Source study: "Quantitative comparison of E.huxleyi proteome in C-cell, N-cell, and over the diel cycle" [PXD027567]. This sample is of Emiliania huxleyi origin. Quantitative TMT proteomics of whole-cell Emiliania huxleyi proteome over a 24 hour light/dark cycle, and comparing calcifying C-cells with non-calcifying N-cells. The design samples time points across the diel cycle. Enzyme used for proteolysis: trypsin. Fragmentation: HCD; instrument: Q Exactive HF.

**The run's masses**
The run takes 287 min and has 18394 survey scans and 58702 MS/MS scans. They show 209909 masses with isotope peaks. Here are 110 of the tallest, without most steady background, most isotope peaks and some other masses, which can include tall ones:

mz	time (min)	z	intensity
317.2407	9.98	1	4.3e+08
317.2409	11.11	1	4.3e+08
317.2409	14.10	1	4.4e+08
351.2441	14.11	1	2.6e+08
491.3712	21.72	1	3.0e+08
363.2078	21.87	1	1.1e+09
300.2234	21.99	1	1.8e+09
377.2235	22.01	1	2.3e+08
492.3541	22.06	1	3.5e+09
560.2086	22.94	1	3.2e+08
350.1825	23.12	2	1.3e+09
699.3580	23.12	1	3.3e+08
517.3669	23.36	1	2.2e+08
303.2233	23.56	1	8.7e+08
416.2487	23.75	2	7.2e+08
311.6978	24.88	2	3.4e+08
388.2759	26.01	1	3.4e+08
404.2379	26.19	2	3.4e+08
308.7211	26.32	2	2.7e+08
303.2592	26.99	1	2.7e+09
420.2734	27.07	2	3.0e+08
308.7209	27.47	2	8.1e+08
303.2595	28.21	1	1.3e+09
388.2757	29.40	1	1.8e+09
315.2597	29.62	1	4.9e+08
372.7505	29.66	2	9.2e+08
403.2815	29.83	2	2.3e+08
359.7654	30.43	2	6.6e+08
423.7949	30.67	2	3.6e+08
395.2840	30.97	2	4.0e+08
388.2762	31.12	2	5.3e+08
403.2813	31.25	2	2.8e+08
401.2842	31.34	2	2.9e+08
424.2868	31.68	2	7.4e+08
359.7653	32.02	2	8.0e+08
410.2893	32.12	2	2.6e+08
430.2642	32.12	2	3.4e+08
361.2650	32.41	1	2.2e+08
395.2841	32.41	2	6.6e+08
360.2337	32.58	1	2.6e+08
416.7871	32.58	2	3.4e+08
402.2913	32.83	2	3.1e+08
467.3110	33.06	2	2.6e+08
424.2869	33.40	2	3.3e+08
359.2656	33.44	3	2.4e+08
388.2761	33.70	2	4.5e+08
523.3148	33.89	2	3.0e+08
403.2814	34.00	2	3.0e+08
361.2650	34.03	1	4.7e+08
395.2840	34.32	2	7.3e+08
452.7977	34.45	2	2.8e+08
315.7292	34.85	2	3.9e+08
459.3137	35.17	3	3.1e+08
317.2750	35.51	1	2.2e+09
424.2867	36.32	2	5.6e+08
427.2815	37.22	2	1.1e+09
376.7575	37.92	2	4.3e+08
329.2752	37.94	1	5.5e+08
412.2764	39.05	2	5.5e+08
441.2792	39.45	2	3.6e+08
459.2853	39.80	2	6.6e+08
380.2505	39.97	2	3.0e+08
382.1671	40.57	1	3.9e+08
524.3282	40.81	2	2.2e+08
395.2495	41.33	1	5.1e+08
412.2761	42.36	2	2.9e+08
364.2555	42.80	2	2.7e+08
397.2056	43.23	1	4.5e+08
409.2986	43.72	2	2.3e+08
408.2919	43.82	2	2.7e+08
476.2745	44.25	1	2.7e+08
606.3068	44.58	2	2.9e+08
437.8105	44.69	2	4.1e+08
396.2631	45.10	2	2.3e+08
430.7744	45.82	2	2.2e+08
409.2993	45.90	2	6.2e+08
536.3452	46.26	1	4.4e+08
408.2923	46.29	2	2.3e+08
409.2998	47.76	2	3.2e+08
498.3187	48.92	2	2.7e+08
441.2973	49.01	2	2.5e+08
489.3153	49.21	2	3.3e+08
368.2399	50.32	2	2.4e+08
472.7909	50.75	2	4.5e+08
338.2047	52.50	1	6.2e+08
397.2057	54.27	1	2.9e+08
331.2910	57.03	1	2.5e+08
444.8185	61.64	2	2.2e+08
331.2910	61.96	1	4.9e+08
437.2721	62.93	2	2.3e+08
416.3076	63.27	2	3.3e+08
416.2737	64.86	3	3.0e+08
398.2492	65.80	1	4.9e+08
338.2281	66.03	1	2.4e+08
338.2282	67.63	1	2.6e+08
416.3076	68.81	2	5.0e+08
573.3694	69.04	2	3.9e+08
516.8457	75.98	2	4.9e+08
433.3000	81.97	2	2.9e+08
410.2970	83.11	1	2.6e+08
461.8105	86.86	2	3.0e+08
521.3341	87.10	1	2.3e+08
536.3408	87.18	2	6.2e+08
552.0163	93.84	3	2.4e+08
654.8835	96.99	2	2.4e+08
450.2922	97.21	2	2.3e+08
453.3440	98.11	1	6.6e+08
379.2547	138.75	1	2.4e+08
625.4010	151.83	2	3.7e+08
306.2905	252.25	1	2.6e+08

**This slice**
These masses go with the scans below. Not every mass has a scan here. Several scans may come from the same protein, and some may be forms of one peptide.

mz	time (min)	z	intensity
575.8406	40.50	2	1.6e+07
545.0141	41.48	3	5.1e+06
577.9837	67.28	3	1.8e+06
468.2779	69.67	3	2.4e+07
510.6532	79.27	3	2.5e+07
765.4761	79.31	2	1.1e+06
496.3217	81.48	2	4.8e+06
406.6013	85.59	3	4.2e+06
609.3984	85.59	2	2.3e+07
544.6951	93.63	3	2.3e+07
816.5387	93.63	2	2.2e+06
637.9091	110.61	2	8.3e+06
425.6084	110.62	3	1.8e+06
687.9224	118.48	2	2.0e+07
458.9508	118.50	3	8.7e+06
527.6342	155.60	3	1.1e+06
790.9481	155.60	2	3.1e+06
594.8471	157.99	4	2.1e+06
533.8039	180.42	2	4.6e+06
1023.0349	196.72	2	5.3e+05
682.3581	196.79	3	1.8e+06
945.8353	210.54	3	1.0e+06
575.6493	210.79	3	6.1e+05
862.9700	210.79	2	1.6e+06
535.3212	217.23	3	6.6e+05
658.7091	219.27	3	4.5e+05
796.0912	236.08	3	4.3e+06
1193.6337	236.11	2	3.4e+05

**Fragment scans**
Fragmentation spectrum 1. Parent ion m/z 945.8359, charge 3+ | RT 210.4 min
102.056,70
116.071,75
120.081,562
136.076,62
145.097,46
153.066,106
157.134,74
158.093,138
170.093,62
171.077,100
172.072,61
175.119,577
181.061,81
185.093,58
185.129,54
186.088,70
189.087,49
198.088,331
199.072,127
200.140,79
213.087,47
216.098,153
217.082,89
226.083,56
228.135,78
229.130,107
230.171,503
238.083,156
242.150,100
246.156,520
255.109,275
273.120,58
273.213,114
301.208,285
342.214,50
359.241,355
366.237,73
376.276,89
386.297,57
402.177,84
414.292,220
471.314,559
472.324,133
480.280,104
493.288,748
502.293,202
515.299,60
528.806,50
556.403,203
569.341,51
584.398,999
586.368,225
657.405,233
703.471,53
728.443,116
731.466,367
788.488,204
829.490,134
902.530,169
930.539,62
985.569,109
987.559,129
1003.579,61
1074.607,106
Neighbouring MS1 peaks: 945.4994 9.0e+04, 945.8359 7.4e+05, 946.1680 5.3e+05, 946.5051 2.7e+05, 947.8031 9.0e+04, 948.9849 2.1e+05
Leading candidate: (tmt)-ALGLFGNTALQSENDSGTTAANLLAR with an M+1 precursor, probability 0.99
Peak labels: 175.119 -> y1 | 246.156 -> y2 | 359.241 -> y3 | 472.324 -> y4 | 586.368 -> y5 | 657.405 -> y6 | 728.443 -> y7 | 829.490 -> y8 | 930.539 -> y9 | 987.559 -> y10 | 301.208 -> b1 | 414.292 -> b2 | 471.314 -> b3 | 584.398 -> b4 | 731.466 -> b5 | 788.488 -> b6 | 902.530 -> b7 | 1003.579 -> b8 | 1074.607 -> b9 | 158.093 -> y1-NH3 | 229.130 -> y2-NH3 | 342.214 -> y3-NH3 | 569.341 -> y5-NH3 | 985.569 -> b8-H2O | 273.213 -> a1 | 386.297 -> a2 | 556.403 -> a4 | 703.471 -> a5 | 157.134 -> AL-CO internal | 172.072 -> GN internal | 185.129 -> AL internal | 186.088 -> AN internal | 189.087 -> SE-CO internal | 198.088 -> NT-H2O internal | 199.072 -> SE-H2O internal | 200.140 -> NL-CO internal | 216.098 -> NT internal | 217.082 -> SE internal | 228.135 -> NL internal | 242.150 -> LQ internal | 255.109 -> GNT-H2O internal | 273.120 -> GNT internal | 102.056 -> E immonium | 120.081 -> F immonium | 230.171 -> tag ion

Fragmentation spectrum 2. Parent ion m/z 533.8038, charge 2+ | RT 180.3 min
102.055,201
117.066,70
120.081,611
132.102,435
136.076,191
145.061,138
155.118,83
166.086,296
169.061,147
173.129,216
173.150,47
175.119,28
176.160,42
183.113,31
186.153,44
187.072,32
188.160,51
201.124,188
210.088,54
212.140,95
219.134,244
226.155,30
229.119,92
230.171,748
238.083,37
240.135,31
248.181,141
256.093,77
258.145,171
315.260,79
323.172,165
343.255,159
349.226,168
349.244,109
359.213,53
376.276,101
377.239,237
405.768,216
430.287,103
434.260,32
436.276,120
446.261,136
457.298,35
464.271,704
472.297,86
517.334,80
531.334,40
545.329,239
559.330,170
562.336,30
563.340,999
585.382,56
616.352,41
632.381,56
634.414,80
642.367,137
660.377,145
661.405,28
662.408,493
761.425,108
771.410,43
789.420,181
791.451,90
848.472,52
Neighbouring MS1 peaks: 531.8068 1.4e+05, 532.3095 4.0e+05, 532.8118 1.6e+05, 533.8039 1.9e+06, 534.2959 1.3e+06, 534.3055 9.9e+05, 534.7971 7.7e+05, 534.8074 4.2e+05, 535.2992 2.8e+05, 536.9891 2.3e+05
Leading candidate: (tmt)-FSVVEGSL, probability 0.99
Peak labels: 132.102 -> y1 | 219.134 -> y2 | 377.239 -> b1 | 464.271 -> b2 | 563.340 -> b3 | 662.408 -> b4 | 791.451 -> b5 | 848.472 -> b6 | 201.124 -> y2-H2O | 258.145 -> y3-H2O | 446.261 -> b2-H2O | 545.329 -> b3-H2O | 349.244 -> a1 | 436.276 -> a2 | 634.414 -> a4 | 117.066 -> GS-CO internal | 145.061 -> GS internal | 169.061 -> EG-H2O internal | 187.072 -> EG internal | 229.119 -> VE internal | 102.055 -> E immonium | 120.081 -> F immonium | 230.171 -> tag ion

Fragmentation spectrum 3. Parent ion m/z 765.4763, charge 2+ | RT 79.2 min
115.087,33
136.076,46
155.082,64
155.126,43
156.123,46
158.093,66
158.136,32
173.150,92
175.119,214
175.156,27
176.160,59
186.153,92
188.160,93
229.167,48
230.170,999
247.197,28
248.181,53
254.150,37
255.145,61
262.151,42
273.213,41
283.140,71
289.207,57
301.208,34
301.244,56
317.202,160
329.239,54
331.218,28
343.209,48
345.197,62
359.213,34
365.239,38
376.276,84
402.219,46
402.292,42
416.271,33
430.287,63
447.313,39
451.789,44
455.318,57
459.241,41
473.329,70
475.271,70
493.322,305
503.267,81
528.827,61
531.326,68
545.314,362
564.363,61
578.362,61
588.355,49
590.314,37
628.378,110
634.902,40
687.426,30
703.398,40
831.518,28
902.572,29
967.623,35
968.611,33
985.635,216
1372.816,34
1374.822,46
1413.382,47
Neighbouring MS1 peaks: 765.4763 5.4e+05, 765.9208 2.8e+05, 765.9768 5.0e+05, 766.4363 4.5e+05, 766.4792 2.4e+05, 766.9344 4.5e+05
Leading candidate: (tmt)-SIDK(tmt)PGVLSR, probability 0.99
Peak labels: 175.119 -> y1 | 262.151 -> y2 | 531.326 -> y5 | 628.378 -> y6 | 985.635 -> y7 | 493.322 -> y7++ | 317.202 -> b1 | 430.287 -> b2 | 545.314 -> b3 | 902.572 -> b4 | 528.827 -> b6++ | 578.362 -> b7++ | 634.902 -> b8++ | 158.093 -> y1-NH3 | 967.623 -> y7-H2O | 968.611 -> y7-NH3 | 289.207 -> a1 | 402.292 -> a2 | 254.150 -> PGV internal | 230.170 -> tag ion

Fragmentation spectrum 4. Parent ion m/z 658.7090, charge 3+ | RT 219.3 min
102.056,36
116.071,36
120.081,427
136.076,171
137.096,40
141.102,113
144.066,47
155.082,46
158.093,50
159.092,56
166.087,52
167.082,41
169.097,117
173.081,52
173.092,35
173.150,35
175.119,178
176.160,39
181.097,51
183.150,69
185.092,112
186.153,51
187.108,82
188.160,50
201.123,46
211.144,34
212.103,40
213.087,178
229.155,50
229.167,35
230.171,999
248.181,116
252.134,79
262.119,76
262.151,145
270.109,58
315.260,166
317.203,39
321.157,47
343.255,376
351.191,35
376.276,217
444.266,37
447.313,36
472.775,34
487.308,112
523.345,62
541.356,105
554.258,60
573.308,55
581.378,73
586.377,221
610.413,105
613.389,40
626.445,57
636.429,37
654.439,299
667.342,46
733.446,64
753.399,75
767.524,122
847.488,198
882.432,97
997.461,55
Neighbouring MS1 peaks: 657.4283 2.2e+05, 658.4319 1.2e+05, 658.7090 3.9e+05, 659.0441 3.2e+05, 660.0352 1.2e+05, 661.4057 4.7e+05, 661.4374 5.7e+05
Leading candidate: (tmt)-IPTLLLPDGSALYESR, probability 0.99
Peak labels: 175.119 -> y1 | 262.151 -> y2 | 554.258 -> y4 | 667.342 -> y5 | 882.432 -> y8 | 997.461 -> y9 | 343.255 -> b1 | 541.356 -> b3 | 654.439 -> b4 | 767.524 -> b5 | 158.093 -> y1-NH3 | 523.345 -> b3-H2O | 636.429 -> b4-H2O | 315.260 -> a1 | 626.445 -> a4 | 270.109 -> PDG internal | 102.056 -> E immonium | 136.076 -> Y immonium | 230.171 -> tag ion

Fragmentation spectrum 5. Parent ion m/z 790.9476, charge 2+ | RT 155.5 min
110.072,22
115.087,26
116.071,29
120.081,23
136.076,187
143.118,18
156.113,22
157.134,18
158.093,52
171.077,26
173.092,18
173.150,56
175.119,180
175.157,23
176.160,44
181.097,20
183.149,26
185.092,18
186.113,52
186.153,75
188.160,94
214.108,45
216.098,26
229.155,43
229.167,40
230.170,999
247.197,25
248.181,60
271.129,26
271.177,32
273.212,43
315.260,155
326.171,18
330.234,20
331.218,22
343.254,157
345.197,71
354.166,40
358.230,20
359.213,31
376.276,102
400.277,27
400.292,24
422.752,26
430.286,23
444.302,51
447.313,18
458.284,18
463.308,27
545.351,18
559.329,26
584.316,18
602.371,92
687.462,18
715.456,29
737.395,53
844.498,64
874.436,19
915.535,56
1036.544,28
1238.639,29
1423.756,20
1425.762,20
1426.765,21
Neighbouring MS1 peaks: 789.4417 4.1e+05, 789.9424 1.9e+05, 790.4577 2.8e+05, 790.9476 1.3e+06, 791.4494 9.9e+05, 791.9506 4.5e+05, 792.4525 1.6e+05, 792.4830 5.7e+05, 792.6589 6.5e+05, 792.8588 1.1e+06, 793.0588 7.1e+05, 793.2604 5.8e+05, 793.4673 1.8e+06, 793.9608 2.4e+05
Leading candidate: (tmt)-ITTGIEAYSGALR, probability 0.99
Peak labels: 175.119 -> y1 | 737.395 -> y7 | 1036.544 -> y10 | 1238.639 -> y12 | 343.254 -> b1 | 444.302 -> b2 | 545.351 -> b3 | 602.371 -> b4 | 715.456 -> b5 | 844.498 -> b6 | 915.535 -> b7 | 158.093 -> y1-NH3 | 271.177 -> y2-NH3 | 315.260 -> a1 | 687.462 -> a5 | 216.098 -> SGA internal | 136.076 -> Y immonium | 230.170 -> tag ion

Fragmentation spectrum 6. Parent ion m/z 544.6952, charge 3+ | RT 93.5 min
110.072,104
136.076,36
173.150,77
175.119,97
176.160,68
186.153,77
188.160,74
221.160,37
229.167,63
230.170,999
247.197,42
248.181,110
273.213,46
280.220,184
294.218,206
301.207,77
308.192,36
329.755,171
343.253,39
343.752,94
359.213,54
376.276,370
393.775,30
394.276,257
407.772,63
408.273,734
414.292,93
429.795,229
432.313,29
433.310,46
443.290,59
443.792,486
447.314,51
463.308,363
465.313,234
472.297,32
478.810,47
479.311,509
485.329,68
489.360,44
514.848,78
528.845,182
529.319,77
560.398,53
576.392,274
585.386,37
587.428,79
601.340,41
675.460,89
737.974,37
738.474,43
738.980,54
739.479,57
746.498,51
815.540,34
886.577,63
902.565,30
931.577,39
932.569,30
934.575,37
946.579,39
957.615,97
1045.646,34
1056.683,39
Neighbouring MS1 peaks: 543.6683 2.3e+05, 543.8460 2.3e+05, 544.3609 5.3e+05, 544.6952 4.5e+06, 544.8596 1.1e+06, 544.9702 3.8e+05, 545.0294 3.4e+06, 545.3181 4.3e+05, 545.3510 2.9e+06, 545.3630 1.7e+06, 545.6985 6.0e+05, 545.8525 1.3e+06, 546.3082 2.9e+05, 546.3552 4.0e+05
Leading candidate: (tmt)-K(tmt)VEAAVLSK(tmt), probability 0.99
Peak labels: 376.276 -> y1 | 463.308 -> y2 | 576.392 -> y3 | 675.460 -> y4 | 746.498 -> y5 | 946.579 -> y7 | 1045.646 -> y8 | 587.428 -> b1 | 294.218 -> b1++ | 343.752 -> b2++ | 815.540 -> b3 | 408.273 -> b3++ | 886.577 -> b4 | 443.792 -> b4++ | 957.615 -> b5 | 479.311 -> b5++ | 1056.683 -> b6 | 528.845 -> b6++ | 585.386 -> b7++ | 230.170 -> tag ion

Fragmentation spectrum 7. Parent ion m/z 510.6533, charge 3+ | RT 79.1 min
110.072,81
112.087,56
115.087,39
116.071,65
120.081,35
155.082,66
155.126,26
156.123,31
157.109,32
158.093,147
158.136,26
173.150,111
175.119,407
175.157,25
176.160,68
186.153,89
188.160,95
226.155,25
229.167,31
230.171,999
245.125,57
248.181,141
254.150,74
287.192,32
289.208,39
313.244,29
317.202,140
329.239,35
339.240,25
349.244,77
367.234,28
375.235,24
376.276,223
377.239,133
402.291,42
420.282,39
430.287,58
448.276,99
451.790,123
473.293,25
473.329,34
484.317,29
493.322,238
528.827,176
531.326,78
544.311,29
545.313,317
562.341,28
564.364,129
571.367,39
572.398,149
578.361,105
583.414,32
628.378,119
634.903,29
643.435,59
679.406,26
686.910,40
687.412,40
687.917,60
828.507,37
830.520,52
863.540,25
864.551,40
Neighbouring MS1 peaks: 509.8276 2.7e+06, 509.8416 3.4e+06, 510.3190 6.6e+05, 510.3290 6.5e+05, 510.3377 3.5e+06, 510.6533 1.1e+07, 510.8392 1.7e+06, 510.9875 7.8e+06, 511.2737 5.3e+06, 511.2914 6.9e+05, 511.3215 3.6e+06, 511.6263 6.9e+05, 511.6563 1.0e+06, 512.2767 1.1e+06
The same neutral mass as scan 3, in a different charge state and at about the same time. The peaks in common include that scan's b3, b6++, b7++, b8++, y1, y5, y6 and y7++.
Leading candidate: (tmt)-SIDK(tmt)PGVLSR, probability 0.99
Peak labels: 175.119 -> y1 | 375.235 -> y3 | 531.326 -> y5 | 628.378 -> y6 | 493.322 -> y7++ | 317.202 -> b1 | 430.287 -> b2 | 545.313 -> b3 | 451.790 -> b4++ | 528.827 -> b6++ | 578.361 -> b7++ | 634.903 -> b8++ | 157.109 -> y1-H2O | 158.093 -> y1-NH3 | 245.125 -> y2-NH3 | 484.317 -> y7-H2O++ | 289.208 -> a1 | 402.291 -> a2 | 254.150 -> PGV internal | 367.234 -> PGVL internal | 112.087 -> R-NH3 immonium | 230.171 -> tag ion

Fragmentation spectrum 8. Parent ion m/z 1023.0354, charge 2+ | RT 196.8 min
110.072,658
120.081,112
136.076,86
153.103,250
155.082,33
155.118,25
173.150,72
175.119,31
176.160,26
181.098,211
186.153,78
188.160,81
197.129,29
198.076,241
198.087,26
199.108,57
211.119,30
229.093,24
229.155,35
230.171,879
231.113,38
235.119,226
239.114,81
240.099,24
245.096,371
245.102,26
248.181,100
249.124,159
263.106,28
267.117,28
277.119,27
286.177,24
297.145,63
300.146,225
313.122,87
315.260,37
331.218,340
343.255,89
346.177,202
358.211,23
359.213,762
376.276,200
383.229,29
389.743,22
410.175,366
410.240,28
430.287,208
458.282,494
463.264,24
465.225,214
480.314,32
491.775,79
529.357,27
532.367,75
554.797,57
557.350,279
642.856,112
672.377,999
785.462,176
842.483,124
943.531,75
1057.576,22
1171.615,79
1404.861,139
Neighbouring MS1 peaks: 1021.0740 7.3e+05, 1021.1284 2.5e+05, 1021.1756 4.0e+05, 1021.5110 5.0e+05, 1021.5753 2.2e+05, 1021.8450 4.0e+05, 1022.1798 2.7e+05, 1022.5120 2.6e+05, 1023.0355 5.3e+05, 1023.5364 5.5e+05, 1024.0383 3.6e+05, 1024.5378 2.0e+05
Leading candidate: (tmt)-EVVDIGTGGNLLTHPM(ox)F, probability 0.99
Peak labels: 313.122 -> y2 | 410.175 -> y3 | 359.213 -> b1 | 458.282 -> b2 | 557.350 -> b3 | 672.377 -> b4 | 785.462 -> b5 | 842.483 -> b6 | 943.531 -> b7 | 1057.576 -> b9 | 1171.615 -> b10 | 249.124 -> y2-CH4SO | 346.177 -> y3-CH4SO | 331.218 -> a1 | 430.287 -> a2 | 529.357 -> a3 | 211.119 -> TH-CO internal | 229.093 -> GGN internal | 235.119 -> HP internal | 239.114 -> TH internal | 245.096 -> PM(ox) internal | 110.072 -> H immonium | 120.081 -> F immonium | 230.171 -> tag ion

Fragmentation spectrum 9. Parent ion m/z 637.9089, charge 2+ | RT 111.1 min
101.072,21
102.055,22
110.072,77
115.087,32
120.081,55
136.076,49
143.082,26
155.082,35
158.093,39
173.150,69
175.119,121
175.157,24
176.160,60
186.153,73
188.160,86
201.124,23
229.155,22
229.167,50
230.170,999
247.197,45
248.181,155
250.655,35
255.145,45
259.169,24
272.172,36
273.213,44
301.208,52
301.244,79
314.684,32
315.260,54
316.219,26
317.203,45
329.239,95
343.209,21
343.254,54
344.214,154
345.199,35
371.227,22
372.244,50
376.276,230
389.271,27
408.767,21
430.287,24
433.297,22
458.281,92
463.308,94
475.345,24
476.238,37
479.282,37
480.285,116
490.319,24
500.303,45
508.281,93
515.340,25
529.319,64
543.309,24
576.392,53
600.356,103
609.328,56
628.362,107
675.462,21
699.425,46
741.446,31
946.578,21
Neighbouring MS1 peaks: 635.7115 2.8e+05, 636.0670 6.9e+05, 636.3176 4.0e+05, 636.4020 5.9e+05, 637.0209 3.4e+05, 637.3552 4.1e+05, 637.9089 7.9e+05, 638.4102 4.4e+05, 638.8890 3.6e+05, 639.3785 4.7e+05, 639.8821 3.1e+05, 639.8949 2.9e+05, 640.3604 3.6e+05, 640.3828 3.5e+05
Compared with scan 6, this peptide measures about 357.26 Da lighter. Shared peaks include that scan's y1, y2, y3, y4 and y7. Moved by the same mass: scan 6's b3 to 458.281 (b2 here), b4 to 529.319 (b3 here), b5 to 600.356 (b4 here), b6 to 699.425 (b5 here).
Leading candidate: (tmt)-VEAAVLSK(tmt), probability 0.99
Peak labels: 376.276 -> y1 | 463.308 -> y2 | 576.392 -> y3 | 675.462 -> y4 | 946.578 -> y7 | 329.239 -> b1 | 458.281 -> b2 | 529.319 -> b3 | 600.356 -> b4 | 699.425 -> b5 | 301.244 -> a1 | 430.287 -> a2 | 371.227 -> AVLS internal | 102.055 -> E immonium | 230.170 -> tag ion

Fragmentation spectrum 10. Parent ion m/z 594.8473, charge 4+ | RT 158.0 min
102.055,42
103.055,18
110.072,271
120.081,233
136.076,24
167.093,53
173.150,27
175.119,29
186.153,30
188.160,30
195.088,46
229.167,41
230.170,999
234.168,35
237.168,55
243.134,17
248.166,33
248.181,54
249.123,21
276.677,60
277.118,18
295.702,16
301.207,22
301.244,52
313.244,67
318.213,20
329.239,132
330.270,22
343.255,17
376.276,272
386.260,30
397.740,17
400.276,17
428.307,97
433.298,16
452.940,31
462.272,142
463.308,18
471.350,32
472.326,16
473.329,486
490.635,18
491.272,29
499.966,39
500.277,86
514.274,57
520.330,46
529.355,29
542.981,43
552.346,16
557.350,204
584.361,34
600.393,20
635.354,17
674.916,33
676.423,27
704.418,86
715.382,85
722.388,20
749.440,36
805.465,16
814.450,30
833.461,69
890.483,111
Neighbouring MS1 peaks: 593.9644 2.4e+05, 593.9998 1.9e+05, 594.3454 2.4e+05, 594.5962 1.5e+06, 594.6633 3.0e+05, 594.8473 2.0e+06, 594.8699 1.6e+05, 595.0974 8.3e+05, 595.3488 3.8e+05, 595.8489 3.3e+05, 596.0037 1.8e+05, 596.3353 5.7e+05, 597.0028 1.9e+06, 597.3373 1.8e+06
Leading candidate: (tmt)-VVEFEGHK(tmt)LEFEPK(tmt) with an M+1 precursor, probability 0.99
Peak labels: 376.276 -> y1 | 473.329 -> y2 | 237.168 -> y2++ | 749.440 -> y4 | 674.916 -> y7++ | 329.239 -> b1 | 428.307 -> b2 | 557.350 -> b3 | 704.418 -> b4 | 833.461 -> b5 | 890.483 -> b6 | 514.274 -> b7++ | 462.272 -> b8+++ | 499.966 -> b9+++ | 542.981 -> b10+++ | 584.361 -> y3-H2O | 301.244 -> a1 | 529.355 -> a3 | 676.423 -> a4 | 805.465 -> a5 | 167.093 -> GH-CO internal | 195.088 -> GH internal | 243.134 -> LE internal | 249.123 -> EF-CO internal | 277.118 -> EF internal | 471.350 -> K(tmt)L internal | 552.346 -> GHK(tmt) internal | 600.393 -> K(tmt)LE internal | 102.055 -> E immonium | 110.072 -> H immonium | 120.081 -> F immonium | 230.170 -> tag ion

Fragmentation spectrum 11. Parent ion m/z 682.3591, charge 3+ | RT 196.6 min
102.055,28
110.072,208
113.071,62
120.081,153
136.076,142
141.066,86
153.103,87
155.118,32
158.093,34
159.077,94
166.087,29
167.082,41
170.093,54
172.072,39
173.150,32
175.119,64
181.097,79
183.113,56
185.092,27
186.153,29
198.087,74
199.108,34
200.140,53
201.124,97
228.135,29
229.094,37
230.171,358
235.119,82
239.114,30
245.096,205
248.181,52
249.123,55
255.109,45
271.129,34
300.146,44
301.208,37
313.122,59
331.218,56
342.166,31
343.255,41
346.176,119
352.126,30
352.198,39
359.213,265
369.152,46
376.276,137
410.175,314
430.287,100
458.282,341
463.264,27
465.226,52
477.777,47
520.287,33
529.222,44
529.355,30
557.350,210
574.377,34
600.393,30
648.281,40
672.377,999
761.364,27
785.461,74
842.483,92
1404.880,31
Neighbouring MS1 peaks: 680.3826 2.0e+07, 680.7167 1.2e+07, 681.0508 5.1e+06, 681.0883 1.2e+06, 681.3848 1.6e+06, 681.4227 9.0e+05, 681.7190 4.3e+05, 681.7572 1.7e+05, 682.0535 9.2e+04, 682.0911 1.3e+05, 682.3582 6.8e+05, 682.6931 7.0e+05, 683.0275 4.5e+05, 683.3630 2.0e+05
The same neutral mass as scan 8, at another charge and at about the same time. Recurring here: that scan's b1, b2, b3, b4, b5, b6, y2 and y3.
Leading candidate: (tmt)-EVVDIGTGGNLLTHPM(ox)F, probability 0.99
Peak labels: 166.087 -> y1 | 313.122 -> y2 | 410.175 -> y3 | 648.281 -> y5 | 761.364 -> y6 | 359.213 -> b1 | 458.282 -> b2 | 557.350 -> b3 | 672.377 -> b4 | 785.461 -> b5 | 842.483 -> b6 | 249.123 -> y2-CH4SO | 346.176 -> y3-CH4SO | 529.222 -> y4-H2O | 331.218 -> a1 | 430.287 -> a2 | 529.355 -> a3 | 141.066 -> GT-H2O internal | 159.077 -> GT internal | 172.072 -> GN internal | 200.140 -> NL-CO internal | 228.135 -> NL internal | 229.094 -> GGN internal | 235.119 -> HP internal | 239.114 -> TH internal | 245.096 -> PM(ox) internal | 352.198 -> LTH internal | 102.055 -> E immonium | 110.072 -> H immonium | 120.081 -> F immonium | 230.171 -> tag ion

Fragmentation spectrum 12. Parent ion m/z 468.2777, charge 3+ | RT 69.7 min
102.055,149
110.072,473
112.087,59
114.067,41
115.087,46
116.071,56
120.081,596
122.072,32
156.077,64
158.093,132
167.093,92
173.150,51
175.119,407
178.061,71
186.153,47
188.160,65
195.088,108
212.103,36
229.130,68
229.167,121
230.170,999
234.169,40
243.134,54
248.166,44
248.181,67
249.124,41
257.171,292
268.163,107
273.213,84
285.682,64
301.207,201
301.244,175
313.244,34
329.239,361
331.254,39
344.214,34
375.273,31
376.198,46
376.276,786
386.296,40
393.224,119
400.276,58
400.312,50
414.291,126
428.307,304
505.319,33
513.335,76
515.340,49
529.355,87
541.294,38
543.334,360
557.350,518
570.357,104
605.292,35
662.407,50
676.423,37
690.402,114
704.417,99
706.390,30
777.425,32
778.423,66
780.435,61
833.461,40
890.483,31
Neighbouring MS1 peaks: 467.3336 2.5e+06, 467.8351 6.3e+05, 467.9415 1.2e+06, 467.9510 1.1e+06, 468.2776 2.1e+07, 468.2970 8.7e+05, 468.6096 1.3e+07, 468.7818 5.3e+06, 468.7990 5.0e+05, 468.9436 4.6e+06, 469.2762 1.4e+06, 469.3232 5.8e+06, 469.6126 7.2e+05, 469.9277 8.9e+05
Leading candidate: (tmt)-VVEFEGHK(tmt), probability 0.99
Peak labels: 376.276 -> y1 | 513.335 -> y2 | 257.171 -> y2++ | 570.357 -> y3 | 285.682 -> y3++ | 329.239 -> b1 | 428.307 -> b2 | 557.350 -> b3 | 704.417 -> b4 | 833.461 -> b5 | 890.483 -> b6 | 301.244 -> a1 | 400.312 -> a2 | 529.355 -> a3 | 676.423 -> a4 | 167.093 -> GH-CO internal | 195.088 -> GH internal | 102.055 -> E immonium | 110.072 -> H immonium | 120.081 -> F immonium | 230.170 -> tag ion

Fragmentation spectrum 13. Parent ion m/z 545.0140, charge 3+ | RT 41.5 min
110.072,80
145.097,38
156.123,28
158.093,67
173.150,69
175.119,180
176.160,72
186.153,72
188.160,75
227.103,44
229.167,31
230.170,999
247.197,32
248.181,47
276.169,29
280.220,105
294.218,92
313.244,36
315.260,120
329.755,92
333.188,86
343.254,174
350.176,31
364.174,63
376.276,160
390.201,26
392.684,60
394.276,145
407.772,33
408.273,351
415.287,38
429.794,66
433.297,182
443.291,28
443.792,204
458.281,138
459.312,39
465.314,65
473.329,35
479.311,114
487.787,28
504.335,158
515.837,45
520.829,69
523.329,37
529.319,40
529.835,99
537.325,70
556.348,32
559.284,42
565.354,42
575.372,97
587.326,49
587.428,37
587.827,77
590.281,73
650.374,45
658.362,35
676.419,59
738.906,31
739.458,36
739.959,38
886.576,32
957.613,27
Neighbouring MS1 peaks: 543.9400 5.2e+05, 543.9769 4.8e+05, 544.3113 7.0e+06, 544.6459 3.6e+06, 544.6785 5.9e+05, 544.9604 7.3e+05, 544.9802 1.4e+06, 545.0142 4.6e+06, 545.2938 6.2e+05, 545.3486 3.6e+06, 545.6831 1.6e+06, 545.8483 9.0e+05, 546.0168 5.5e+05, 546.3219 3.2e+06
Leading candidate: (tmt)-K(tmt)VEAATAAGK(tmt), probability 0.99
Peak labels: 376.276 -> y1 | 433.297 -> y2 | 504.335 -> y3 | 575.372 -> y4 | 676.419 -> y5 | 587.428 -> b1 | 294.218 -> b1++ | 408.273 -> b3++ | 886.576 -> b4 | 443.792 -> b4++ | 957.613 -> b5 | 479.311 -> b5++ | 529.835 -> b6++ | 565.354 -> b7++ | 415.287 -> y2-H2O | 520.829 -> b6-H2O++ | 556.348 -> b7-H2O++ | 230.170 -> tag ion
Likely interfering peptide: (tmt)-LDAEGK(tmt)PEASR (3+), giving 175.119 -> y1 | 333.188 -> y3 | 458.281 -> b2 | 529.319 -> b3 | 559.284 -> y5 | 658.362 -> b4

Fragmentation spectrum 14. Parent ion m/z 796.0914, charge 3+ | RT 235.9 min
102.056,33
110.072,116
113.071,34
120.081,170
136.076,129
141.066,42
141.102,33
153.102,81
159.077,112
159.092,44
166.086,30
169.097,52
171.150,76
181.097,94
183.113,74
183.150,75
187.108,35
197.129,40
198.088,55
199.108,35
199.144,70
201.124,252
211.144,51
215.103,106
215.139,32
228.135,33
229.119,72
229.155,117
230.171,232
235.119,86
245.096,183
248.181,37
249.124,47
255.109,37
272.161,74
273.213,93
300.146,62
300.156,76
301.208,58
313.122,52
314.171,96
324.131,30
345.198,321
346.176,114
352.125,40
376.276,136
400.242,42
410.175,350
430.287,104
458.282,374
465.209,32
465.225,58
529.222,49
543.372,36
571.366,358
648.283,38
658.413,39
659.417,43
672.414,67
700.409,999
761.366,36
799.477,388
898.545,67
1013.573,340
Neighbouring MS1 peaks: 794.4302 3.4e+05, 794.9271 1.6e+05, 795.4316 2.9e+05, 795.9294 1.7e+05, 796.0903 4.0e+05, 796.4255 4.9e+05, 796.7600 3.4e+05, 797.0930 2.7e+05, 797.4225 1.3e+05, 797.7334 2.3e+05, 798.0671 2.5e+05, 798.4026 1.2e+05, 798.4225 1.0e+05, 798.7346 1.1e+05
Against scan 8, this peptide measures about 341.20 Da heavier. Shared peaks include scan 8's y2 and y3. Moved by the same mass: scan 8's b1 to 700.409 (b4 here), b2 to 799.477 (b5 here), b3 to 898.545 (b6 here), b4 to 1013.573 (b7 here).
Leading candidate: (tmt)-DILEVVDIGTGGNLLTHPM(ox)F, probability 0.99
Peak labels: 166.086 -> y1 | 313.122 -> y2 | 410.175 -> y3 | 648.283 -> y5 | 761.366 -> y6 | 345.198 -> b1 | 458.282 -> b2 | 571.366 -> b3 | 700.409 -> b4 | 799.477 -> b5 | 898.545 -> b6 | 1013.573 -> b7 | 249.124 -> y2-CH4SO | 346.176 -> y3-CH4SO | 529.222 -> y4-H2O | 430.287 -> a2 | 543.372 -> a3 | 672.414 -> a4 | 141.066 -> GT-H2O internal | 159.077 -> GT internal | 171.150 -> VV-CO internal | 187.108 -> VD-CO internal | 197.129 -> LT-H2O internal | 199.144 -> VV internal | 201.124 -> EV-CO internal | 215.103 -> VD internal | 215.139 -> LT internal | 228.135 -> NL internal | 229.119 -> EV internal | 235.119 -> HP internal | 245.096 -> PM(ox) internal | 272.161 -> IGT internal | 314.171 -> VVD internal | 102.056 -> E immonium | 110.072 -> H immonium | 120.081 -> F immonium | 230.171 -> tag ion

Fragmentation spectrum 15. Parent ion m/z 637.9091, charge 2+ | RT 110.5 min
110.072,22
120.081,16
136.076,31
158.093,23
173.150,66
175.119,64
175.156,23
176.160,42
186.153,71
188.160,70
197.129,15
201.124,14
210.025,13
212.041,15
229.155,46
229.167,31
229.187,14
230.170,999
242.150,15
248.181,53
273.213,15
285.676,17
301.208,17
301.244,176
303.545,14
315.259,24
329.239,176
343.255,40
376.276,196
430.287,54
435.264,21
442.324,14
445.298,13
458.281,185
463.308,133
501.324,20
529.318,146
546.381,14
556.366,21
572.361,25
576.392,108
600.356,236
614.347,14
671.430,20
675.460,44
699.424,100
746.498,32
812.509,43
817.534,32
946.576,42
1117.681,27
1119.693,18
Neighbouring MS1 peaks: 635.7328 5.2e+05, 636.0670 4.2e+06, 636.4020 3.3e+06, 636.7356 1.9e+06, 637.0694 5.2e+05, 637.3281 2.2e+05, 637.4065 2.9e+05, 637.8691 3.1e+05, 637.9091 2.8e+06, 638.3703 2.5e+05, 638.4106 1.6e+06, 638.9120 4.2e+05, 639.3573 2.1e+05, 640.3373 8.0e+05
The same precursor as scan 9. Shared peaks include that scan's b3, b4, b5, y1, y2, y3, y4 and y7.
Leading candidate: (tmt)-VEAAVLSK(tmt), probability 0.99
Peak labels: 376.276 -> y1 | 463.308 -> y2 | 576.392 -> y3 | 675.460 -> y4 | 746.498 -> y5 | 817.534 -> y6 | 946.576 -> y7 | 329.239 -> b1 | 458.281 -> b2 | 529.318 -> b3 | 600.356 -> b4 | 699.424 -> b5 | 812.509 -> b6 | 445.298 -> y2-H2O | 301.244 -> a1 | 430.287 -> a2 | 501.324 -> a3 | 572.361 -> a4 | 671.430 -> a5 | 201.124 -> LS internal | 242.150 -> AAV internal | 230.170 -> tag ion

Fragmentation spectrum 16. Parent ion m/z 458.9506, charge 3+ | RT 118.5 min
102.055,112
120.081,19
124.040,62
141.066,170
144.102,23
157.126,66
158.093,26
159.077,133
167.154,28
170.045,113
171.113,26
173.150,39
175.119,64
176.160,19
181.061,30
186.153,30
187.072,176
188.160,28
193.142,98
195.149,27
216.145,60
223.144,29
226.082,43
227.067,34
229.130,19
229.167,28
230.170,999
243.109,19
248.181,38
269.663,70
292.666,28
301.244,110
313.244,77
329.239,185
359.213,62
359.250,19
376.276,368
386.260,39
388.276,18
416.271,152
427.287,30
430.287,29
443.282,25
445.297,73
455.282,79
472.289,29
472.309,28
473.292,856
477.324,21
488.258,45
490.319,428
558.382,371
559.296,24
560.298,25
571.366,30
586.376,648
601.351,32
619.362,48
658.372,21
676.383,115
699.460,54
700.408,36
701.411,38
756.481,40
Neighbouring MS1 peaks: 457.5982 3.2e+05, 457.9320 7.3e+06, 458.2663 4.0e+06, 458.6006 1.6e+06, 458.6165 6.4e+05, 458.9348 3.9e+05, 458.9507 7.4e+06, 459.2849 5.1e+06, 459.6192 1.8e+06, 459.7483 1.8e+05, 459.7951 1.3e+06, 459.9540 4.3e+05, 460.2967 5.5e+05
Leading candidate: (tmt)-VSGLLGENK(tmt), probability 0.99
Peak labels: 376.276 -> y1 | 490.319 -> y2 | 619.362 -> y3 | 676.383 -> y4 | 329.239 -> b1 | 416.271 -> b2 | 473.292 -> b3 | 586.376 -> b4 | 699.460 -> b5 | 756.481 -> b6 | 359.250 -> y1-NH3 | 472.309 -> y2-H2O | 601.351 -> y3-H2O | 658.372 -> y4-H2O | 455.282 -> b3-H2O | 301.244 -> a1 | 388.276 -> a2 | 445.297 -> a3 | 558.382 -> a4 | 159.077 -> GE-CO internal | 171.113 -> GL internal | 187.072 -> GE internal | 102.055 -> E immonium | 230.170 -> tag ion

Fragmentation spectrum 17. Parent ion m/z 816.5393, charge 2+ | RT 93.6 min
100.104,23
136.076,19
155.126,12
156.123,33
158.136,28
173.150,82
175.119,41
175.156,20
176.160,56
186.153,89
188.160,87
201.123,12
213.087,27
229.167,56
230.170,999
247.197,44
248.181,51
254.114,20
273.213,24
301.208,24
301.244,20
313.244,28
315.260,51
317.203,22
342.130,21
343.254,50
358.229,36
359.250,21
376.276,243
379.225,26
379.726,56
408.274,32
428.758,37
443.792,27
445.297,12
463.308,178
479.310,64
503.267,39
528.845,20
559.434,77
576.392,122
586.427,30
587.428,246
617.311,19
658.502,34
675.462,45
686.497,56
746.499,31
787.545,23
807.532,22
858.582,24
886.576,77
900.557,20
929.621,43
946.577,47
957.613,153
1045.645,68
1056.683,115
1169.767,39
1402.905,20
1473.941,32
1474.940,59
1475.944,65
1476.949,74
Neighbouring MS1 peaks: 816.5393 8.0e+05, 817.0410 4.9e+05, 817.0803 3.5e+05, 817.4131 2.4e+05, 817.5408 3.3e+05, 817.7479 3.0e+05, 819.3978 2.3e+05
The same neutral mass as scan 6, in a different charge state and at about the same time. Shared peaks include scan 6's b6++, y1, y2, y3, y4, y5, y7 and y8.
Leading candidate: (tmt)-K(tmt)VEAAVLSK(tmt), probability 0.99
Peak labels: 376.276 -> y1 | 463.308 -> y2 | 576.392 -> y3 | 675.462 -> y4 | 746.499 -> y5 | 946.577 -> y7 | 1045.645 -> y8 | 587.428 -> b1 | 686.497 -> b2 | 886.576 -> b4 | 443.792 -> b4++ | 957.613 -> b5 | 479.310 -> b5++ | 1056.683 -> b6 | 528.845 -> b6++ | 1169.767 -> b7 | 359.250 -> y1-NH3 | 445.297 -> y2-H2O | 559.434 -> a1 | 658.502 -> a2 | 787.545 -> a3 | 858.582 -> a4 | 929.621 -> a5 | 807.532 -> parent-H2O++ | 201.123 -> LS internal | 230.170 -> tag ion

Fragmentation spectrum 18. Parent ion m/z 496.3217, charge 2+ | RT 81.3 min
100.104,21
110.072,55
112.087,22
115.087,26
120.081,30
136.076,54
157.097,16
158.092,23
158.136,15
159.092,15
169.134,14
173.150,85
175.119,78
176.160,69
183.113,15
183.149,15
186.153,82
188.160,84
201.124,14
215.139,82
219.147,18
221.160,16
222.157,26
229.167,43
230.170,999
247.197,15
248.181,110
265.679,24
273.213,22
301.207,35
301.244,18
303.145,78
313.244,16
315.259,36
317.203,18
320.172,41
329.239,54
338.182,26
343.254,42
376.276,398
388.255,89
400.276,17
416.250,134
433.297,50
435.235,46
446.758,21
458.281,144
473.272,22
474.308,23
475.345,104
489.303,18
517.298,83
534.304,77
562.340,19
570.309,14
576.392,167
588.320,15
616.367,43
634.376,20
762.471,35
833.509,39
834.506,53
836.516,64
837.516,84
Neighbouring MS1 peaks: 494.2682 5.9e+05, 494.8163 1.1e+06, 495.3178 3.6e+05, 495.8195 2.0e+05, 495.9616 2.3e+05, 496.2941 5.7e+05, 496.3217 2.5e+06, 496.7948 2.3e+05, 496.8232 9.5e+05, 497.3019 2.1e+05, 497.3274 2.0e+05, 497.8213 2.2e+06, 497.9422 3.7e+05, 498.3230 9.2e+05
Leading candidate: unassigned

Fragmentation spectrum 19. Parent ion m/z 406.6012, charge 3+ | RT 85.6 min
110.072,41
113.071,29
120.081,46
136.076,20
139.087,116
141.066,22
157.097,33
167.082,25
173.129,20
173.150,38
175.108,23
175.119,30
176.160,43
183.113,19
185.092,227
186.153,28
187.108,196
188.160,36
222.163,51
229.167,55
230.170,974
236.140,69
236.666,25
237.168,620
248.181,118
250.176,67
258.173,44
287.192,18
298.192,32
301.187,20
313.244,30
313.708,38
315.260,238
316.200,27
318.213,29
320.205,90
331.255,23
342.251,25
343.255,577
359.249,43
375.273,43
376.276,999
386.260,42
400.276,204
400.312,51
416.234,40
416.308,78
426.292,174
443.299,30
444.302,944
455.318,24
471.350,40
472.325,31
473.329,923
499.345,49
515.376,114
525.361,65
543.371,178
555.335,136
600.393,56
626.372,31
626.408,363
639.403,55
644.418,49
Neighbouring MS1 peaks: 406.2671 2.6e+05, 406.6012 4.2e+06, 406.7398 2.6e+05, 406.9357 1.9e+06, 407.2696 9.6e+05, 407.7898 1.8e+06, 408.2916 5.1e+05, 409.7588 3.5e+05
Leading candidate: (tmt)-LTVTTPK(tmt), probability 0.98
Peak labels: 376.276 -> y1 | 473.329 -> y2 | 237.168 -> y2++ | 343.255 -> b1 | 444.302 -> b2 | 543.371 -> b3 | 644.418 -> b4 | 359.249 -> y1-NH3 | 455.318 -> y2-H2O | 426.292 -> b2-H2O | 525.361 -> b3-H2O | 626.408 -> b4-H2O | 315.260 -> a1 | 416.308 -> a2 | 515.376 -> a3 | 230.170 -> tag ion

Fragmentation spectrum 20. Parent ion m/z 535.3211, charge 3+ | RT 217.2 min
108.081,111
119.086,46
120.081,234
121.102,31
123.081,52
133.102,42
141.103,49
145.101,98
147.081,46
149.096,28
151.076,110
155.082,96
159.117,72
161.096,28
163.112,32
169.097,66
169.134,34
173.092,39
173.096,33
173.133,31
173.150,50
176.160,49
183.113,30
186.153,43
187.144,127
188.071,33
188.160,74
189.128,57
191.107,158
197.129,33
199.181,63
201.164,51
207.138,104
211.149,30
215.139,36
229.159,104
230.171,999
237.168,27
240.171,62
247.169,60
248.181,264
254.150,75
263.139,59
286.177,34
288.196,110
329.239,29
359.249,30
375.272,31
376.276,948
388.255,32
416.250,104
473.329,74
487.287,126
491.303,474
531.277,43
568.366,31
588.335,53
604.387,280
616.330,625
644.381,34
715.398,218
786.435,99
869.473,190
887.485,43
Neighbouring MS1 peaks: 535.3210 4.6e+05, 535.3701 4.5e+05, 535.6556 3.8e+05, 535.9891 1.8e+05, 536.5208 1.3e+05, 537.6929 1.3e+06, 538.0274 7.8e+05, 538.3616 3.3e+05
Leading candidate: (tmt)-WAEVATLLDK(tmt), probability 0.99
Peak labels: 376.276 -> y1 | 491.303 -> y2 | 604.387 -> y3 | 416.250 -> b1 | 487.287 -> b2 | 616.330 -> b3 | 715.398 -> b4 | 786.435 -> b5 | 887.485 -> b6 | 359.249 -> y1-NH3 | 869.473 -> b6-H2O | 388.255 -> a1 | 588.335 -> a3 | 155.082 -> AT-H2O internal | 173.092 -> AT internal | 187.144 -> TL-CO internal | 197.129 -> TL-H2O internal | 215.139 -> TL internal | 286.177 -> ATL internal | 230.171 -> tag ion

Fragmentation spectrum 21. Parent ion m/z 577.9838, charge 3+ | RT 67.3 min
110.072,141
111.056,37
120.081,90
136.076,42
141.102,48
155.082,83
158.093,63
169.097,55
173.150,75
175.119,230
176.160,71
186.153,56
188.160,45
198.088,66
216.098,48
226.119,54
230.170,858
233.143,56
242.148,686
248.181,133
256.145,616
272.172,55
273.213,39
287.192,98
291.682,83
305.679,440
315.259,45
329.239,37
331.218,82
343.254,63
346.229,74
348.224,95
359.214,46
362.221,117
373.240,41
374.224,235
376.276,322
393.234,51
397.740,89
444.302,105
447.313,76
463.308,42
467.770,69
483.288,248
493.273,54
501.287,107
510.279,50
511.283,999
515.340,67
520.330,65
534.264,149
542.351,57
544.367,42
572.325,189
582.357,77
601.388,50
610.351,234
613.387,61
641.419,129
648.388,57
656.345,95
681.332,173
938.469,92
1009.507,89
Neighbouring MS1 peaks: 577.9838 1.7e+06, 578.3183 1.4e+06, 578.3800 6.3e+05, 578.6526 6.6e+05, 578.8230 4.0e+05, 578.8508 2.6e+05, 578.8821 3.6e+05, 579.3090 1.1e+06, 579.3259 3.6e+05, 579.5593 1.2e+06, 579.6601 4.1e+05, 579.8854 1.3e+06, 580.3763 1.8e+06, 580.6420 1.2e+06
Leading candidate: (tmt)-GSHVIAGTVFGSSQR, probability 0.99
Peak labels: 175.119 -> y1 | 534.264 -> y5 | 681.332 -> y6 | 938.469 -> y9 | 1009.507 -> y10 | 287.192 -> b1 | 374.224 -> b2 | 511.283 -> b3 | 256.145 -> b3++ | 610.351 -> b4 | 305.679 -> b4++ | 362.221 -> b5++ | 397.740 -> b6++ | 158.093 -> y1-NH3 | 493.273 -> b3-H2O | 467.770 -> b8-H2O++ | 346.229 -> a2 | 483.288 -> a3 | 582.357 -> a4 | 198.088 -> SQ-H2O internal | 216.098 -> SQ internal | 242.148 -> IAG internal | 110.072 -> H immonium | 120.081 -> F immonium | 230.170 -> tag ion

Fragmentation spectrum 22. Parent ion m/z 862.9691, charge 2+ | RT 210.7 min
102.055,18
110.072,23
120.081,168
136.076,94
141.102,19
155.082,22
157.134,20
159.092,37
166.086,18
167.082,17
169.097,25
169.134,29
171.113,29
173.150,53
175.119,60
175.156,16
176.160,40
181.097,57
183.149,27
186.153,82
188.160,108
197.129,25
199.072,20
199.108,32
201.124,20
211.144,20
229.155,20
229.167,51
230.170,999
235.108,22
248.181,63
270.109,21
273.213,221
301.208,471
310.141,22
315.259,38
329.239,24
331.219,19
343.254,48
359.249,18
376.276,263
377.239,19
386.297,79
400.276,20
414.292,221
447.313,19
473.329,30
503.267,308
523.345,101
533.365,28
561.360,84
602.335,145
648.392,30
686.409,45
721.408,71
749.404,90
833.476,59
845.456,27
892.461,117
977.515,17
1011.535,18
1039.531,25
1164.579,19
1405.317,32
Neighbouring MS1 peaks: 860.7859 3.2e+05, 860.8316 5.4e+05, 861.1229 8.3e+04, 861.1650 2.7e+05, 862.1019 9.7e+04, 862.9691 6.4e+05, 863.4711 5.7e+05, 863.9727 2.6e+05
Leading candidate: (tmt)-ALFSEDFYFK(tmt), probability 0.99
Peak labels: 376.276 -> y1 | 523.345 -> y2 | 686.409 -> y3 | 833.476 -> y4 | 1164.579 -> y7 | 301.208 -> b1 | 414.292 -> b2 | 561.360 -> b3 | 648.392 -> b4 | 892.461 -> b6 | 1039.531 -> b7 | 359.249 -> y1-NH3 | 273.213 -> a1 | 386.297 -> a2 | 533.365 -> a3 | 1011.535 -> a7 | 235.108 -> FS internal | 102.055 -> E immonium | 120.081 -> F immonium | 136.076 -> Y immonium | 230.170 -> tag ion

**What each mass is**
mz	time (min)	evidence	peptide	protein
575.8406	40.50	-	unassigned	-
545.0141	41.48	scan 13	(tmt)-K(tmt)VEAATAAGK(tmt)	Phospholipase B-like (A0A7S3SXJ2)
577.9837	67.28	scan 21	(tmt)-GSHVIAGTVFGSSQR	D-3-phosphoglycerate dehydrogenase (A0A7S3U018)
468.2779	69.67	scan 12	(tmt)-VVEFEGHK(tmt)	D-3-phosphoglycerate dehydrogenase (A0A7S3U018)
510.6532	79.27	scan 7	(tmt)-SIDK(tmt)PGVLSR	D-3-phosphoglycerate dehydrogenase (A0A7S3U018)
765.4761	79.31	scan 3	(tmt)-SIDK(tmt)PGVLSR	D-3-phosphoglycerate dehydrogenase (A0A7S3U018)
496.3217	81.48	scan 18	unassigned	-
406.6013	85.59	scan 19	(tmt)-LTVTTPK(tmt)	D-3-phosphoglycerate dehydrogenase (A0A7S3U018)
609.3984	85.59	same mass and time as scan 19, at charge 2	(tmt)-LTVTTPK(tmt)	D-3-phosphoglycerate dehydrogenase (A0A7S3U018)
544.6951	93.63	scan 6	(tmt)-K(tmt)VEAAVLSK(tmt)	D-3-phosphoglycerate dehydrogenase (A0A7S3U018)
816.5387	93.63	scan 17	(tmt)-K(tmt)VEAAVLSK(tmt)	D-3-phosphoglycerate dehydrogenase (A0A7S3U018)
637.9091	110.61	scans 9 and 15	(tmt)-VEAAVLSK(tmt)	D-3-phosphoglycerate dehydrogenase (A0A7S3U018)
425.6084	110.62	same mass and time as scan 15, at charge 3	(tmt)-VEAAVLSK(tmt)	D-3-phosphoglycerate dehydrogenase (A0A7S3U018)
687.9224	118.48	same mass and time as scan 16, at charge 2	(tmt)-VSGLLGENK(tmt)	D-3-phosphoglycerate dehydrogenase (A0A7S3U018)
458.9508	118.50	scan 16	(tmt)-VSGLLGENK(tmt)	D-3-phosphoglycerate dehydrogenase (A0A7S3U018)
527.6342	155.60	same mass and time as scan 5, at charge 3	(tmt)-ITTGIEAYSGALR	Phospholipase B-like (A0A7S3SXJ2)
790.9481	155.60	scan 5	(tmt)-ITTGIEAYSGALR	Phospholipase B-like (A0A7S3SXJ2)
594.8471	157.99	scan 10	(tmt)-VVEFEGHK(tmt)LEFEPK(tmt) with an M+1 precursor	D-3-phosphoglycerate dehydrogenase (A0A7S3U018)
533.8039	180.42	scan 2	(tmt)-FSVVEGSL	Phospholipase B-like (A0A7S3SXJ2)
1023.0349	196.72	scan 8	(tmt)-EVVDIGTGGNLLTHPM(ox)F	Light harvesting protein (R1D5F1)
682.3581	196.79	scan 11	(tmt)-EVVDIGTGGNLLTHPM(ox)F	Light harvesting protein (R1D5F1)
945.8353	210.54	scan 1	(tmt)-ALGLFGNTALQSENDSGTTAANLLAR with an M+1 precursor	Phospholipase B-like (A0A7S3SXJ2)
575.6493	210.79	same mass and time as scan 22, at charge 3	(tmt)-ALFSEDFYFK(tmt)	Phospholipase B-like (A0A7S3SXJ2)
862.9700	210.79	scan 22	(tmt)-ALFSEDFYFK(tmt)	Phospholipase B-like (A0A7S3SXJ2)
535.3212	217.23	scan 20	(tmt)-WAEVATLLDK(tmt)	Phospholipase B-like (A0A7S3SXJ2)
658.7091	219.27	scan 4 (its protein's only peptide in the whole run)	(tmt)-IPTLLLPDGSALYESR	GST C-terminal domain-containing protein (R1C076) (rests on one peptide)
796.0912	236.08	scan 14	(tmt)-DILEVVDIGTGGNLLTHPM(ox)F	Light harvesting protein (R1D5F1)
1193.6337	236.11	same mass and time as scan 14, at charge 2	(tmt)-DILEVVDIGTGGNLLTHPM(ox)F	Light harvesting protein (R1D5F1)

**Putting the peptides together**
- Scans 1, 2, 5, 13, 20 and 22: 6 peptides of Phospholipase B-like (EHUX00137_LOCUS28662, A0A7S3SXJ2). These scans cover residues 59-68, 82-91, 132-144, 152-161, 188-213 and 268-275 of its 275 residues.
- Scans 3, 6, 7, 9, 10, 12, 15, 16, 17, 19 and 21: 8 peptides of D-3-phosphoglycerate dehydrogenase (EHUX00137_LOCUS46396, A0A7S3U018). These scans cover residues 467-502, 510-528 and 554-562 of its 578 residues.
- Scans 8, 11 and 14: 2 peptides of Light harvesting protein (EMIHUDRAFT_106967, R1D5F1). These scans cover residues 158-177 of its 177 residues.